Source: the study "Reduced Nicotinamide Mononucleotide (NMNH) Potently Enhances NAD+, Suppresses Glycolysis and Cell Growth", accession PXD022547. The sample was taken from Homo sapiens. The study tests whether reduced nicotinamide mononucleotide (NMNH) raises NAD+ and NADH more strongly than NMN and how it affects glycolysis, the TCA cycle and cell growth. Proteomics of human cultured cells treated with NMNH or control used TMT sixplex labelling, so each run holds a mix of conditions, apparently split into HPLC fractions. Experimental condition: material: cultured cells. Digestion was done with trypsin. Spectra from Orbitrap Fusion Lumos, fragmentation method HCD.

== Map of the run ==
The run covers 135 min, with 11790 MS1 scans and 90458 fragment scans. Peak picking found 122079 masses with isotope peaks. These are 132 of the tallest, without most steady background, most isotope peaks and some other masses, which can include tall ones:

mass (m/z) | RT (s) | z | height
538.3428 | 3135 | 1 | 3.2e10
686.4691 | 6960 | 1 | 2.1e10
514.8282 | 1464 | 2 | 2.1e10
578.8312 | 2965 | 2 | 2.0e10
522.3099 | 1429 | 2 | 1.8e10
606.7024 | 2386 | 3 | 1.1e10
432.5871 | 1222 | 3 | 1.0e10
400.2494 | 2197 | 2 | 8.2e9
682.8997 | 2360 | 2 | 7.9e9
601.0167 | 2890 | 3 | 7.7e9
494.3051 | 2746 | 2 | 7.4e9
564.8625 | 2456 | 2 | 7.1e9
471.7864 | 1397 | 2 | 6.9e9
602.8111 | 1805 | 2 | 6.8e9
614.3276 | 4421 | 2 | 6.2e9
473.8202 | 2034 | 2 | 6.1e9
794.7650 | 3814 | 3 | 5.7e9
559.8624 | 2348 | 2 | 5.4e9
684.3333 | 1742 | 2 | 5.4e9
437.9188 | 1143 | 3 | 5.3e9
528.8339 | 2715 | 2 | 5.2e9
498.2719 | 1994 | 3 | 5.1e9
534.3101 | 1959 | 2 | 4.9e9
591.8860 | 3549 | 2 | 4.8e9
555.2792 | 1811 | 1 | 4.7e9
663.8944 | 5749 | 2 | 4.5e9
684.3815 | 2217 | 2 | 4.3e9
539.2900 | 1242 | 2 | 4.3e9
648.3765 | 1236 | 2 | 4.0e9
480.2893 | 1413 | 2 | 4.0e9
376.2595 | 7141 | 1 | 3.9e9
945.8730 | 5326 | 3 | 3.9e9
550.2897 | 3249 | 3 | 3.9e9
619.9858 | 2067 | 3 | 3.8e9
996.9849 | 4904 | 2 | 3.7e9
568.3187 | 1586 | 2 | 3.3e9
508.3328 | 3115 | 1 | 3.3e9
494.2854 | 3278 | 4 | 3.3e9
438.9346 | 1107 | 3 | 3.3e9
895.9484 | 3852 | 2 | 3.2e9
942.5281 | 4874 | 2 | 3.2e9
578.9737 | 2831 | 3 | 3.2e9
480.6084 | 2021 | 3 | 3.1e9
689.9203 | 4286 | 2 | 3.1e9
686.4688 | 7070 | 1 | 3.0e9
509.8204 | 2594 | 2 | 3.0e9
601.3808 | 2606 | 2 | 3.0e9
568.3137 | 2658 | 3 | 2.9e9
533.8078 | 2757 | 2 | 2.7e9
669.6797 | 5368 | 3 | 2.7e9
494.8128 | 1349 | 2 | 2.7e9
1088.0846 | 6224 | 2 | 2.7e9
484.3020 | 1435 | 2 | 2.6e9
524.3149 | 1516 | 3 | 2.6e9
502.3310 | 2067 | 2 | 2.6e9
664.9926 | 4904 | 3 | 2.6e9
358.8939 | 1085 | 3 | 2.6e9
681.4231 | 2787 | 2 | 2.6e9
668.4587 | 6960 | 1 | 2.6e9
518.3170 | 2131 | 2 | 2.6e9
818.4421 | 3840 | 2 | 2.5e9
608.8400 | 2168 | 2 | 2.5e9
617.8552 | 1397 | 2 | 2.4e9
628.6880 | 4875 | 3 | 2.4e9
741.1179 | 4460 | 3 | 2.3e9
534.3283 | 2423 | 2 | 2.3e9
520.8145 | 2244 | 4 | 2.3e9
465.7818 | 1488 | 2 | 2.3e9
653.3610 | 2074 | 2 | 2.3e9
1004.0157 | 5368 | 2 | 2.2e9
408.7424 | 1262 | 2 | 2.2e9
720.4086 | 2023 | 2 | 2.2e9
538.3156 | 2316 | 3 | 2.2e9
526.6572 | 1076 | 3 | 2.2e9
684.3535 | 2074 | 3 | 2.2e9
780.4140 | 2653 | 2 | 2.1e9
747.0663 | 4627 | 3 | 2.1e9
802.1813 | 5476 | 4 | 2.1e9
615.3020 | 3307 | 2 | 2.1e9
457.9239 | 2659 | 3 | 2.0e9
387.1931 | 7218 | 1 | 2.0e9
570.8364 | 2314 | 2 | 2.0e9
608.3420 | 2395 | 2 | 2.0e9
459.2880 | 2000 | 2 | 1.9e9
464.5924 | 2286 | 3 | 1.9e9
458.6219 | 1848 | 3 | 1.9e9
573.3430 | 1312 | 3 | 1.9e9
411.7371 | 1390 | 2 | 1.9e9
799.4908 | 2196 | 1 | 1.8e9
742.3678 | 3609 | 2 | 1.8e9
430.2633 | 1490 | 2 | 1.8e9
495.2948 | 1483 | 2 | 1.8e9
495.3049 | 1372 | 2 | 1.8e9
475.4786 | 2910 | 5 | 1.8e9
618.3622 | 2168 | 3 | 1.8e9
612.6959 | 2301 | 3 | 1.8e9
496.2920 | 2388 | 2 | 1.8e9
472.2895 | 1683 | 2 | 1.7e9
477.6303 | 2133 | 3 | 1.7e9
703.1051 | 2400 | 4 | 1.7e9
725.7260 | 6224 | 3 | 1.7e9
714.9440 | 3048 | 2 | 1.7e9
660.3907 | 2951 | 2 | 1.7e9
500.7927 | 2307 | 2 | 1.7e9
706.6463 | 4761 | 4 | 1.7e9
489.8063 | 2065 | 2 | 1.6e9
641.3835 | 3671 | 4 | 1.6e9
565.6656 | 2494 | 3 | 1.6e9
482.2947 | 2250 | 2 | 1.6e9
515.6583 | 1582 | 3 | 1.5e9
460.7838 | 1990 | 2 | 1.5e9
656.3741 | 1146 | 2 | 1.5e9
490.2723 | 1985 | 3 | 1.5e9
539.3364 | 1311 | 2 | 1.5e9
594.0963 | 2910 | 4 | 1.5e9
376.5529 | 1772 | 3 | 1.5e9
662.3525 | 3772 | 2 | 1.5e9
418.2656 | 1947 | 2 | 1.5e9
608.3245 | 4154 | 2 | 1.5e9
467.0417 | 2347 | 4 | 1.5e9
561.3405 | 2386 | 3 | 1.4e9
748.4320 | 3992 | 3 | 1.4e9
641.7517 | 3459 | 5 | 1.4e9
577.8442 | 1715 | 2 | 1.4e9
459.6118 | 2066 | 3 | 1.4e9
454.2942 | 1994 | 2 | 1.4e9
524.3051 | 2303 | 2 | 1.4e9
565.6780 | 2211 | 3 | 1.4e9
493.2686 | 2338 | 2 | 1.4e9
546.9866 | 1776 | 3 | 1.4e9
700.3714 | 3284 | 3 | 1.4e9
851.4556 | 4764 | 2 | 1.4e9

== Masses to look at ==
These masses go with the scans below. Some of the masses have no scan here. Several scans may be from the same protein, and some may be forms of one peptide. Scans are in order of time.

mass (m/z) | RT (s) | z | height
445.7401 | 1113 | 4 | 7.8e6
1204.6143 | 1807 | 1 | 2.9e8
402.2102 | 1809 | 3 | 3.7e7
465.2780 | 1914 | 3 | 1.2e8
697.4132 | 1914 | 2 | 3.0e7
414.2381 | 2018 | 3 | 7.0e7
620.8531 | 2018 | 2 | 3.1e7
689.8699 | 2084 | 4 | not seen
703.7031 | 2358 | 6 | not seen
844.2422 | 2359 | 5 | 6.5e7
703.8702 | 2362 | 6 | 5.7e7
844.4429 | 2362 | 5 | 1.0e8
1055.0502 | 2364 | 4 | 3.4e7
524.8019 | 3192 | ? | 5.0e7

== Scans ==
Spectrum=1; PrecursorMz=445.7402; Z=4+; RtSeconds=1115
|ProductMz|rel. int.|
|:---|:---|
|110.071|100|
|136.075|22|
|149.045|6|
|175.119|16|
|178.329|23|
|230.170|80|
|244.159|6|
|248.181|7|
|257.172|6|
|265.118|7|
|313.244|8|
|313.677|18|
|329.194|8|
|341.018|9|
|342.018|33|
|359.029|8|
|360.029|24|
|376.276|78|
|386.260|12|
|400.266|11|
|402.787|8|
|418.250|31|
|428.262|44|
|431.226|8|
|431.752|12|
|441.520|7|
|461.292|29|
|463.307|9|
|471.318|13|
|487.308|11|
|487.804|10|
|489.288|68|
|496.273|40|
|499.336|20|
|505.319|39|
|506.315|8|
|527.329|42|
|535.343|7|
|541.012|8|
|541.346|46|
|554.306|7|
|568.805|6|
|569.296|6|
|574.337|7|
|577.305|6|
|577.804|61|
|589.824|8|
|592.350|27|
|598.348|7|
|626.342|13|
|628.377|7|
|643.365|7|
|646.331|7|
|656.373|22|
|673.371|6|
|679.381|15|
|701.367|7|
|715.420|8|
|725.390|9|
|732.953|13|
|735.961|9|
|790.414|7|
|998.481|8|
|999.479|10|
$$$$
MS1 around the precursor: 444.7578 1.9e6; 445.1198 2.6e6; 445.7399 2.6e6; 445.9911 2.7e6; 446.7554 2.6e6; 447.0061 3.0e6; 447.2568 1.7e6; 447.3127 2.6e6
Matched peaks: [(175.119, "y1"), (431.752, "y5^2"), (496.273, "y6^2"), (577.804, "y7^2"), (646.331, "y8^2"), (431.226, "y8^3"), (418.250, "b2"), (489.288, "b3"), (626.342, "b4"), (313.677, "b4^2"), (568.805, "y7-18^2"), (569.296, "y7-17^2"), (461.292, "a3"), (598.348, "a4"), (110.071, "imm(H)"), (136.075, "imm(Y)"), (230.170, "tag ion")]
Putative peptide: (tmt)-TSAHYEENK(tmt)SR 98%
From: Cytoplasmic FMR1-interacting protein 1 (CYFIP1, Q7L576)

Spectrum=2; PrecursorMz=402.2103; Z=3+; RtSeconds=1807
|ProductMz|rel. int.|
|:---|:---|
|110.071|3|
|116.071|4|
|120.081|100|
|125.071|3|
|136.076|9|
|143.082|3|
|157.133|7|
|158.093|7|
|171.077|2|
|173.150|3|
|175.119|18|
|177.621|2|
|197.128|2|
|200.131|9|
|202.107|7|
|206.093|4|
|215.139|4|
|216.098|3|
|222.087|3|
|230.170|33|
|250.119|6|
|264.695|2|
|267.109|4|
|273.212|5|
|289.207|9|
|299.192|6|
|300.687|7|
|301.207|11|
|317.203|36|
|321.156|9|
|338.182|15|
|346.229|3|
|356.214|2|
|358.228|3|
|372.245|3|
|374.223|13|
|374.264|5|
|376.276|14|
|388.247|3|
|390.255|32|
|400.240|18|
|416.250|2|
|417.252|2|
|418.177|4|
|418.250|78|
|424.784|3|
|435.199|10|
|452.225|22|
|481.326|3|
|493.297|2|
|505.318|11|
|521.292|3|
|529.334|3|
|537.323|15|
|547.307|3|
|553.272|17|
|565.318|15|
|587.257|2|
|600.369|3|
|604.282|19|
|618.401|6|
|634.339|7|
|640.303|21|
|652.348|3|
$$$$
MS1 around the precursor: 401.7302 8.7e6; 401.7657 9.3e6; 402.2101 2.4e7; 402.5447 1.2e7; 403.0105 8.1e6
Matched peaks: [(175.119, "y1"), (338.182, "y2"), (452.225, "y3"), (553.272, "y4"), (640.303, "y5"), (317.203, "b1"), (418.250, "b2"), (565.318, "b3"), (652.348, "b4"), (158.093, "y1-17"), (321.156, "y2-17"), (435.199, "y3-17"), (400.240, "b2-18"), (547.307, "b3-18"), (634.339, "b4-18"), (289.207, "a1"), (390.255, "a2"), (537.323, "a3"), (216.098, "internal TN"), (120.081, "imm(F)"), (136.076, "imm(Y)"), (230.170, "tag ion")]
Putative peptide: (tmt)-STFSTNYR 99%
From: Keratin, type I cytoskeletal 18 (KRT18, P05783) (or a close relative)

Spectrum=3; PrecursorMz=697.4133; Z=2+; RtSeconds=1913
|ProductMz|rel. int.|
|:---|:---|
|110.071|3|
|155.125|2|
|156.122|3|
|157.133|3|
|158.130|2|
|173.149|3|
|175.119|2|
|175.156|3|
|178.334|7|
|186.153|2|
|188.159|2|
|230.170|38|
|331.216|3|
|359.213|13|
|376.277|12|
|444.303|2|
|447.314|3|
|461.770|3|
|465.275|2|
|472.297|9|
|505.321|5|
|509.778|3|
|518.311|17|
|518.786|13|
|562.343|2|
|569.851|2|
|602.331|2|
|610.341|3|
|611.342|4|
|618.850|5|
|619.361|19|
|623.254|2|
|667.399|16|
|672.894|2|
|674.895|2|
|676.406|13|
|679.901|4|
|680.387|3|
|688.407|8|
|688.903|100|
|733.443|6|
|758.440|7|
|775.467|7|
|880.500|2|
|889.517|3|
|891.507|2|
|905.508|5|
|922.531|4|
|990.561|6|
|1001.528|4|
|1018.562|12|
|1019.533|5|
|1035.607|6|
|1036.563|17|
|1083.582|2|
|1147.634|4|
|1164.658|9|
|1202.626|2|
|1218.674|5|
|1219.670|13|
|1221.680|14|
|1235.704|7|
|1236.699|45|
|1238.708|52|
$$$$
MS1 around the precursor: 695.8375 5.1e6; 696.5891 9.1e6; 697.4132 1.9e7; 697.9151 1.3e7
Matched peaks: [(376.277, "y1"), (505.321, "y2"), (922.531, "y5"), (461.770, "y5^2"), (1035.607, "y6"), (518.311, "y6^2"), (359.213, "b1"), (472.297, "b2"), (619.361, "b3"), (775.467, "b4"), (889.517, "b5"), (1018.562, "b6"), (509.778, "b6^2"), (602.331, "y3-17"), (905.508, "y5-17"), (758.440, "b4-17"), (1001.528, "b6-17"), (331.216, "a1"), (444.303, "a2"), (990.561, "a6"), (688.407, "p-18^2"), (688.903, "p-17^2"), (230.170, "tag ion")]
Putative peptide: (tmt)-EIFRNEK(tmt) 99%
From: DNA-directed RNA polymerases I and III subunit RPAC1 (POLR1C, O15160)

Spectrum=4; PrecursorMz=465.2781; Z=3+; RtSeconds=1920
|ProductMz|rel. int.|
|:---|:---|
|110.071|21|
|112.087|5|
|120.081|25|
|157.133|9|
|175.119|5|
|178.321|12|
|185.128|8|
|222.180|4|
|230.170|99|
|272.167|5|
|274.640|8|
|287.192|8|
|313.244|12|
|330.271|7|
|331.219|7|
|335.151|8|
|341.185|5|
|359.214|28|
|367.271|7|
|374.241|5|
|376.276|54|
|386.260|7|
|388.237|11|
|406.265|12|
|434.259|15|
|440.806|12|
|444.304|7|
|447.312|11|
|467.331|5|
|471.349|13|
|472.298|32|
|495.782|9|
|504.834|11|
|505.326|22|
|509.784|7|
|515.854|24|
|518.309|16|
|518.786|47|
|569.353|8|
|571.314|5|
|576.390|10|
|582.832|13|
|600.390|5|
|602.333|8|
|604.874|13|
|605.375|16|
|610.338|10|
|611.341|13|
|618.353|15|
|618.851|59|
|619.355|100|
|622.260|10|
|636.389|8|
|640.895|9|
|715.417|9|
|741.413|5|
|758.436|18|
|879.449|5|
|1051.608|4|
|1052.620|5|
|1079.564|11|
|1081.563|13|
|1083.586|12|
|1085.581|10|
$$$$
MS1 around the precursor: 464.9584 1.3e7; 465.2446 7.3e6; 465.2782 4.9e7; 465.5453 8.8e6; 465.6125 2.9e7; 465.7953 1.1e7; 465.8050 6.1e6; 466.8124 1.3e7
The same neutral mass as scan 3, in a different charge state and at about the same time. The peaks in common include scan 3's b1, b2, b3, b6^2, y1, y2 and y6^2.
Matched peaks: [(376.276, "y1"), (505.326, "y2"), (518.309, "y6^2"), (359.214, "b1"), (472.298, "b2"), (619.355, "b3"), (388.237, "b4^2"), (509.784, "b6^2"), (602.333, "y3-17"), (758.436, "b4-17"), (331.219, "a1"), (444.304, "a2"), (112.087, "imm(R-17)"), (120.081, "imm(F)"), (230.170, "tag ion")]
Putative peptide: (tmt)-EIFRNEK(tmt) 99%
From: DNA-directed RNA polymerases I and III subunit RPAC1 (POLR1C, O15160)

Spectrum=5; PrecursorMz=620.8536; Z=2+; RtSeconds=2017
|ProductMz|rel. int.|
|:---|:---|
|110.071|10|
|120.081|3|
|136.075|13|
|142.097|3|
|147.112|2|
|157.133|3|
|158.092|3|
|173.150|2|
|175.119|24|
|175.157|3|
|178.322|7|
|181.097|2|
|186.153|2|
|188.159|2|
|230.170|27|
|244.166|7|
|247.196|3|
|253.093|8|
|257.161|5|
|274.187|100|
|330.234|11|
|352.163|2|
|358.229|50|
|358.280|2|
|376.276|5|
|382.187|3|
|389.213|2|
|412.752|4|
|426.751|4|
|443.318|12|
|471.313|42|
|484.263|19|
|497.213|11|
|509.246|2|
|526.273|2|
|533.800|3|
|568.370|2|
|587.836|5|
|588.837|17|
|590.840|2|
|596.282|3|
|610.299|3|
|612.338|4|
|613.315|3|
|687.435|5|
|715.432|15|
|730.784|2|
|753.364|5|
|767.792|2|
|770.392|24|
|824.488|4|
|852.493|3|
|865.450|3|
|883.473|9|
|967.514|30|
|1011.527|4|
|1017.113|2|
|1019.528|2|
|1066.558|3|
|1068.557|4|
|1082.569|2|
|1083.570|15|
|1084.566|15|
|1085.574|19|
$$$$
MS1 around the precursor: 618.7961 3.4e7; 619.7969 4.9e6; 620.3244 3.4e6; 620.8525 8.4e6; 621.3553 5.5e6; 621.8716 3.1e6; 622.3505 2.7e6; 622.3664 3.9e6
Matched peaks: [(175.119, "y1"), (274.187, "y2"), (389.213, "y3"), (526.273, "y4"), (770.392, "y6"), (883.473, "y7"), (358.229, "b1"), (471.313, "b2"), (568.370, "b3"), (715.432, "b4"), (852.493, "b5"), (426.751, "b5^2"), (967.514, "b6"), (484.263, "b6^2"), (533.800, "b7^2"), (158.092, "y1-17"), (257.161, "y2-17"), (509.246, "y4-17"), (753.364, "y6-17"), (330.234, "a1"), (443.318, "a2"), (687.435, "a4"), (612.338, "p-17^2"), (253.093, "internal HD"), (352.163, "internal HDV"), (382.187, "internal PFH"), (497.213, "internal PFHD"), (596.282, "internal PFHDV"), (110.071, "imm(H)"), (120.081, "imm(F)"), (230.170, "tag ion")]
Putative peptide: (tmt)-QIPFHDVR 99%
From: Fragile X messenger ribonucleoprotein 1 (FMR1, Q06787)

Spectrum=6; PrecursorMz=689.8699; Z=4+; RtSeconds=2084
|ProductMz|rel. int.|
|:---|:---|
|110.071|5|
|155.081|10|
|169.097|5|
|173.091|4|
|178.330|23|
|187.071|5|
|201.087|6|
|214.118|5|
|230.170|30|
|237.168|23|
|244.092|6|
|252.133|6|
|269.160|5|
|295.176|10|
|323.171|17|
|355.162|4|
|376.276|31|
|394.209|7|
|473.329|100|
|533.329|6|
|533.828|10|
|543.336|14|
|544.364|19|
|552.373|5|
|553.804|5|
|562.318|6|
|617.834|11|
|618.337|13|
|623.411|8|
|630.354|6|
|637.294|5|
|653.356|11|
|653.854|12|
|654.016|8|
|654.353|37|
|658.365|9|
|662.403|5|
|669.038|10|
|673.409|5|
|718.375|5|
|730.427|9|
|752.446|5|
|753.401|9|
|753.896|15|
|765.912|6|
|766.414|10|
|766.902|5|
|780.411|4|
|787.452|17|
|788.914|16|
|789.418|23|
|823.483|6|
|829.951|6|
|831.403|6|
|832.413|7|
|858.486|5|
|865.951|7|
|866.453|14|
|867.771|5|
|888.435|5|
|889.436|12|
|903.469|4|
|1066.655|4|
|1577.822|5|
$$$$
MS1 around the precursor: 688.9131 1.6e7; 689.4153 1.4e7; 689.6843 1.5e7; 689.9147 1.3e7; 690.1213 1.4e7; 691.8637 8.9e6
Matched peaks: [(376.276, "y1"), (473.329, "y2"), (237.168, "y2^2"), (544.364, "y3"), (673.409, "y4"), (730.427, "y5"), (787.452, "y6"), (858.486, "y7"), (201.087, "b2"), (752.446, "b5"), (823.483, "b6"), (653.854, "b10^2"), (753.401, "b12^2"), (788.914, "b13^2"), (865.951, "b15^2"), (617.834, "y12-17^2"), (653.356, "y13-17^2"), (780.411, "b13-17^2"), (173.091, "a2"), (155.081, "internal PG"), (169.097, "internal AP"), (187.071, "internal GE"), (244.092, "internal GGE"), (252.133, "internal PGP"), (323.171, "internal APGP"), (355.162, "internal PEQ"), (394.209, "internal PGPAA"), (552.373, "internal PPK(tmt)"), (623.411, "internal PPK(tmt)A"), (230.170, "tag ion"), (618.337, "y12-17^2+i"), (789.418, "b13^2+i"), (866.453, "b15^2+i")]
Putative peptide: AEPPK(tmt)APEQEQAAPGPAAGGEAPK(tmt) 99%
From: Brain acid soluble protein 1 (BASP1, P80723)

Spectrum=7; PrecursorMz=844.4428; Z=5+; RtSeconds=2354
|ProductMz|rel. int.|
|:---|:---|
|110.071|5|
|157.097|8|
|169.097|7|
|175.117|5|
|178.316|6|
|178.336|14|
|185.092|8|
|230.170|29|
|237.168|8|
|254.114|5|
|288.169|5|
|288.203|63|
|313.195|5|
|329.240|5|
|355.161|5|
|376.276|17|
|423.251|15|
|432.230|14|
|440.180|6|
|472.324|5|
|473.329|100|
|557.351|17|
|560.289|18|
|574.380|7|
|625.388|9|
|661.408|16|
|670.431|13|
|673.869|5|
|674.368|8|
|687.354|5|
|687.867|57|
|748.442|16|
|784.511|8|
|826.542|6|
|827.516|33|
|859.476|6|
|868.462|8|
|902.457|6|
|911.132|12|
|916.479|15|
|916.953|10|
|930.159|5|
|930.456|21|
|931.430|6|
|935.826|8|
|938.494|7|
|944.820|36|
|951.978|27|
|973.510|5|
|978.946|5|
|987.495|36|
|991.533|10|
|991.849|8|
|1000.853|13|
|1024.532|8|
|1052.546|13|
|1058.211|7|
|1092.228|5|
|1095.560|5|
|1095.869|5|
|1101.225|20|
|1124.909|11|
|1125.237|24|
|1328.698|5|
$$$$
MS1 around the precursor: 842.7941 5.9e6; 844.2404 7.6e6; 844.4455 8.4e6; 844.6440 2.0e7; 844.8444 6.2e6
Matched peaks: [(376.276, "y1"), (473.329, "y2"), (237.168, "y2^2"), (574.380, "y3"), (661.408, "y4"), (748.442, "y5"), (423.251, "y6^2"), (432.230, "b2"), (560.289, "b4"), (687.867, "b10^2"), (951.978, "b16^2"), (987.495, "b17^2"), (911.132, "b22^3"), (944.820, "b23^3"), (1000.853, "b25^3"), (1024.532, "b26^3"), (1058.211, "b27^3"), (1101.225, "b28^3"), (1124.909, "b29^3"), (557.351, "y3-17"), (157.097, "internal PS-28"), (169.097, "internal AP"), (185.092, "internal PS"), (859.476, "internal PSSK(tmt)ET"), (230.170, "tag ion"), (1125.237, "b29^3+i")]
Putative peptide: (tmt)-SDGAPASDSK(tmt)PGSSEAAPSSK(tmt)ETPAATEAPSSTPK(tmt) isolated at M+1 99%
From: Brain acid soluble protein 1 (BASP1, P80723)

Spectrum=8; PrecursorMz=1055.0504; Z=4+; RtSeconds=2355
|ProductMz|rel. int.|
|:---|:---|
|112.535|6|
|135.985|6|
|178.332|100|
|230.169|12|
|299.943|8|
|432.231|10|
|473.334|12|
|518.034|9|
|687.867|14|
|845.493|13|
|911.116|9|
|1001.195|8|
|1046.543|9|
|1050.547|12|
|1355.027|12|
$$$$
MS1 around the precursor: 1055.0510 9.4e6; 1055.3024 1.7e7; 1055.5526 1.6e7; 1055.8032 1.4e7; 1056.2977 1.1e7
Matched peaks: [(473.334, "y2"), (845.493, "y6"), (432.231, "b2"), (687.867, "b10^2"), (1050.547, "p-18^4"), (230.169, "tag ion")]
Putative peptide: (tmt)-SDGAPASDSK(tmt)PGSSEAAPSSK(tmt)ETPAATEAPSSTPK(tmt) 60%
From: Brain acid soluble protein 1 (BASP1, P80723), if the peptide is right

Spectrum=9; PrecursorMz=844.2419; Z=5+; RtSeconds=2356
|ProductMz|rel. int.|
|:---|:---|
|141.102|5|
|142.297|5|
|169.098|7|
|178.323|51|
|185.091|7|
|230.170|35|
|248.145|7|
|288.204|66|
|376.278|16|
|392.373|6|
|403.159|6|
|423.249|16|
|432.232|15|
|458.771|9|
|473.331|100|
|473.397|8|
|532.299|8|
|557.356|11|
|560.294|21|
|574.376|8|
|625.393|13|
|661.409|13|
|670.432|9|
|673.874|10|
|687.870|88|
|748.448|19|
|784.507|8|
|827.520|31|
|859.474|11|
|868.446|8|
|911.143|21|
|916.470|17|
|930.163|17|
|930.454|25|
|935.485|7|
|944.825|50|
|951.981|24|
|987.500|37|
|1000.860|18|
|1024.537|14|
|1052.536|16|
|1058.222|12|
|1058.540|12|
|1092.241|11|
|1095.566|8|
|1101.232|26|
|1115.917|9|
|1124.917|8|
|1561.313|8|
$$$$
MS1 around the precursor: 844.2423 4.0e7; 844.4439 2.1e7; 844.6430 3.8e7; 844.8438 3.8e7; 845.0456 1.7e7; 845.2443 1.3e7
Matched peaks: [(376.278, "y1"), (473.331, "y2"), (574.376, "y3"), (661.409, "y4"), (748.448, "y5"), (423.249, "y6^2"), (458.771, "y7^2"), (432.232, "b2"), (560.294, "b4"), (687.870, "b10^2"), (916.470, "b15^2"), (951.981, "b16^2"), (987.500, "b17^2"), (911.143, "b22^3"), (944.825, "b23^3"), (1000.860, "b25^3"), (1024.537, "b26^3"), (1058.222, "b27^3"), (1101.232, "b28^3"), (1124.917, "b29^3"), (557.356, "y3-17"), (532.299, "a4"), (141.102, "internal AP-28"), (169.098, "internal AP"), (185.091, "internal PS"), (859.474, "internal PSSK(tmt)ET"), (230.170, "tag ion")]
Putative peptide: (tmt)-SDGAPASDSK(tmt)PGSSEAAPSSK(tmt)ETPAATEAPSSTPK(tmt) 99%
From: Brain acid soluble protein 1 (BASP1, P80723)

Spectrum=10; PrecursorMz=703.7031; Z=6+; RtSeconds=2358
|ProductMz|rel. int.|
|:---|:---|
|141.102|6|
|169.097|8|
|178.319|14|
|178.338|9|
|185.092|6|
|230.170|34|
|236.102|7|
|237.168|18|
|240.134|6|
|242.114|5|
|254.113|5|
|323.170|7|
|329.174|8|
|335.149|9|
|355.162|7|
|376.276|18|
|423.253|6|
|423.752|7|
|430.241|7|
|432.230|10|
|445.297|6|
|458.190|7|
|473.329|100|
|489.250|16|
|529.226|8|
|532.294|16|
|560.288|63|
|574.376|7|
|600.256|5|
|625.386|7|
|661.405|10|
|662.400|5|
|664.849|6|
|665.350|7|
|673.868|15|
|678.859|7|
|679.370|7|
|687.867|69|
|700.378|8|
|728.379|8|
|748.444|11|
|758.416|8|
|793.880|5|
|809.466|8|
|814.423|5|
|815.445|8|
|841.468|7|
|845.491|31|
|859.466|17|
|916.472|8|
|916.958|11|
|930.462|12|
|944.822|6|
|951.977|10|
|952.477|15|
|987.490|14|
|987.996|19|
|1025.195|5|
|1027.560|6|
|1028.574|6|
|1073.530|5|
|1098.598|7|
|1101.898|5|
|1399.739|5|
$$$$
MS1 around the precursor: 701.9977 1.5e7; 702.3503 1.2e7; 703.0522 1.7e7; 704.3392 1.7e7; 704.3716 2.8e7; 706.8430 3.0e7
Same neutral mass as scan 9, at another charge and at about the same time. Shared peaks include scan 9's b17^2, b23^3, y1, y2, y3, y4, y5 and y6^2.
Matched peaks: [(376.276, "y1"), (473.329, "y2"), (237.168, "y2^2"), (574.376, "y3"), (661.405, "y4"), (748.444, "y5"), (845.491, "y6"), (423.253, "y6^2"), (432.230, "b2"), (489.250, "b3"), (560.288, "b4"), (728.379, "b6"), (687.867, "b10^2"), (951.977, "b16^2"), (987.490, "b17^2"), (944.822, "b23^3"), (1027.560, "y8-18"), (678.859, "b10-18^2"), (532.294, "a4"), (141.102, "internal AP-28"), (169.097, "internal AP"), (185.092, "internal PS"), (240.134, "internal APA"), (242.114, "internal PGS"), (445.297, "internal SK(tmt)"), (458.190, "internal PASDS"), (529.226, "internal PGSSEA"), (815.445, "internal PASDSK(tmt)"), (230.170, "tag ion"), (952.477, "b16^2+i"), (987.996, "b17^2+i")]
Putative peptide: (tmt)-SDGAPASDSK(tmt)PGSSEAAPSSK(tmt)ETPAATEAPSSTPK(tmt) 90%
From: Brain acid soluble protein 1 (BASP1, P80723)

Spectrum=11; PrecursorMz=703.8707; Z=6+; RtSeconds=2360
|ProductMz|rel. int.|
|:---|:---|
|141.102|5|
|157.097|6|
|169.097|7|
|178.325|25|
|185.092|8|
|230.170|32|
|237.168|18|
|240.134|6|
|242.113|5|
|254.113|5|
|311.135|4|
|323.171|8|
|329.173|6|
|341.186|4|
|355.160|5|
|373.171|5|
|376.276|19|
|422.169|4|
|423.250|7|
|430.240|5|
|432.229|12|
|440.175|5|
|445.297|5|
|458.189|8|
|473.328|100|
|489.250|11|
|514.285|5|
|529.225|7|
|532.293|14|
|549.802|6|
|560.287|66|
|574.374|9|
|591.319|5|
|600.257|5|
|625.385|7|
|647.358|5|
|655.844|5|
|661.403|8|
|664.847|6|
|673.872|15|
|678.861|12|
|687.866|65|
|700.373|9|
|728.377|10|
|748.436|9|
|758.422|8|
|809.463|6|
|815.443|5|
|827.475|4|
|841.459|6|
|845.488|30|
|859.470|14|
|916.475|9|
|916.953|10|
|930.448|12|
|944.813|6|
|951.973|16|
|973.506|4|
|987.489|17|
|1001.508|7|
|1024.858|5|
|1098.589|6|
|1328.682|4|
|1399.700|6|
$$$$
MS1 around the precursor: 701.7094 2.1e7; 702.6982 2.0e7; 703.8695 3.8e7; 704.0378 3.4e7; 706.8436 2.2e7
Matched peaks: [(376.276, "y1"), (473.328, "y2"), (237.168, "y2^2"), (574.374, "y3"), (661.403, "y4"), (748.436, "y5"), (845.488, "y6"), (423.250, "y6^2"), (432.229, "b2"), (489.250, "b3"), (560.287, "b4"), (728.377, "b6"), (687.866, "b10^2"), (951.973, "b16^2"), (987.489, "b17^2"), (944.813, "b23^3"), (827.475, "y6-18"), (514.285, "y8-18^2"), (678.861, "b10-18^2"), (532.293, "a4"), (141.102, "internal AP-28"), (157.097, "internal PS-28"), (169.097, "internal AP"), (185.092, "internal PS"), (240.134, "internal APA"), (242.113, "internal PGS"), (373.171, "internal AATE"), (445.297, "internal SK(tmt)"), (458.189, "internal PASDS"), (529.225, "internal PGSSEA"), (647.358, "internal SDSK(tmt)"), (758.422, "internal PSSK(tmt)E"), (815.443, "internal PASDSK(tmt)"), (859.470, "internal PSSK(tmt)ET"), (230.170, "tag ion")]
Putative peptide: (tmt)-SDGAPASDSK(tmt)PGSSEAAPSSK(tmt)ETPAATEAPSSTPK(tmt) isolated at M+1 90%
From: Brain acid soluble protein 1 (BASP1, P80723)

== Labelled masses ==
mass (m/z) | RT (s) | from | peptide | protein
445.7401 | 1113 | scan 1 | (tmt)-TSAHYEENK(tmt)SR | CYFIP1
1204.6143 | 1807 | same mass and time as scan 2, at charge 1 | (tmt)-STFSTNYR | KRT18 (or a close relative)
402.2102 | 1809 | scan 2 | (tmt)-STFSTNYR | KRT18 (or a close relative)
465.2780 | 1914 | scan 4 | (tmt)-EIFRNEK(tmt) | POLR1C
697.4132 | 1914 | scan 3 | (tmt)-EIFRNEK(tmt) | POLR1C
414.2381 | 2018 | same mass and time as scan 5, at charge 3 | (tmt)-QIPFHDVR | FMR1
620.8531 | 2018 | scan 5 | (tmt)-QIPFHDVR | FMR1
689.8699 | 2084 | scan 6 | AEPPK(tmt)APEQEQAAPGPAAGGEAPK(tmt) | BASP1
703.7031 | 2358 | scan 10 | (tmt)-SDGAPASDSK(tmt)PGSSEAAPSSK(tmt)ETPAATEAPSSTPK(tmt) | BASP1
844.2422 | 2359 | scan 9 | (tmt)-SDGAPASDSK(tmt)PGSSEAAPSSK(tmt)ETPAATEAPSSTPK(tmt) | BASP1
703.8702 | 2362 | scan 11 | (tmt)-SDGAPASDSK(tmt)PGSSEAAPSSK(tmt)ETPAATEAPSSTPK(tmt) isolated at M+1 | BASP1
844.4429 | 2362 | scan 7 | (tmt)-SDGAPASDSK(tmt)PGSSEAAPSSK(tmt)ETPAATEAPSSTPK(tmt) isolated at M+1 | BASP1
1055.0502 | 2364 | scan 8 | (tmt)-SDGAPASDSK(tmt)PGSSEAAPSSK(tmt)ETPAATEAPSSTPK(tmt) (uncertain) | BASP1, if the peptide is right
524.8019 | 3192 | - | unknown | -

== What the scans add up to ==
- Scans 6, 7, 9, 10 and 11: 2 peptides of Brain acid soluble protein 1 (BASP1, P80723). These scans cover residues 98-121 and 164-198 of its 227 residues. Scan 8 may belong here too.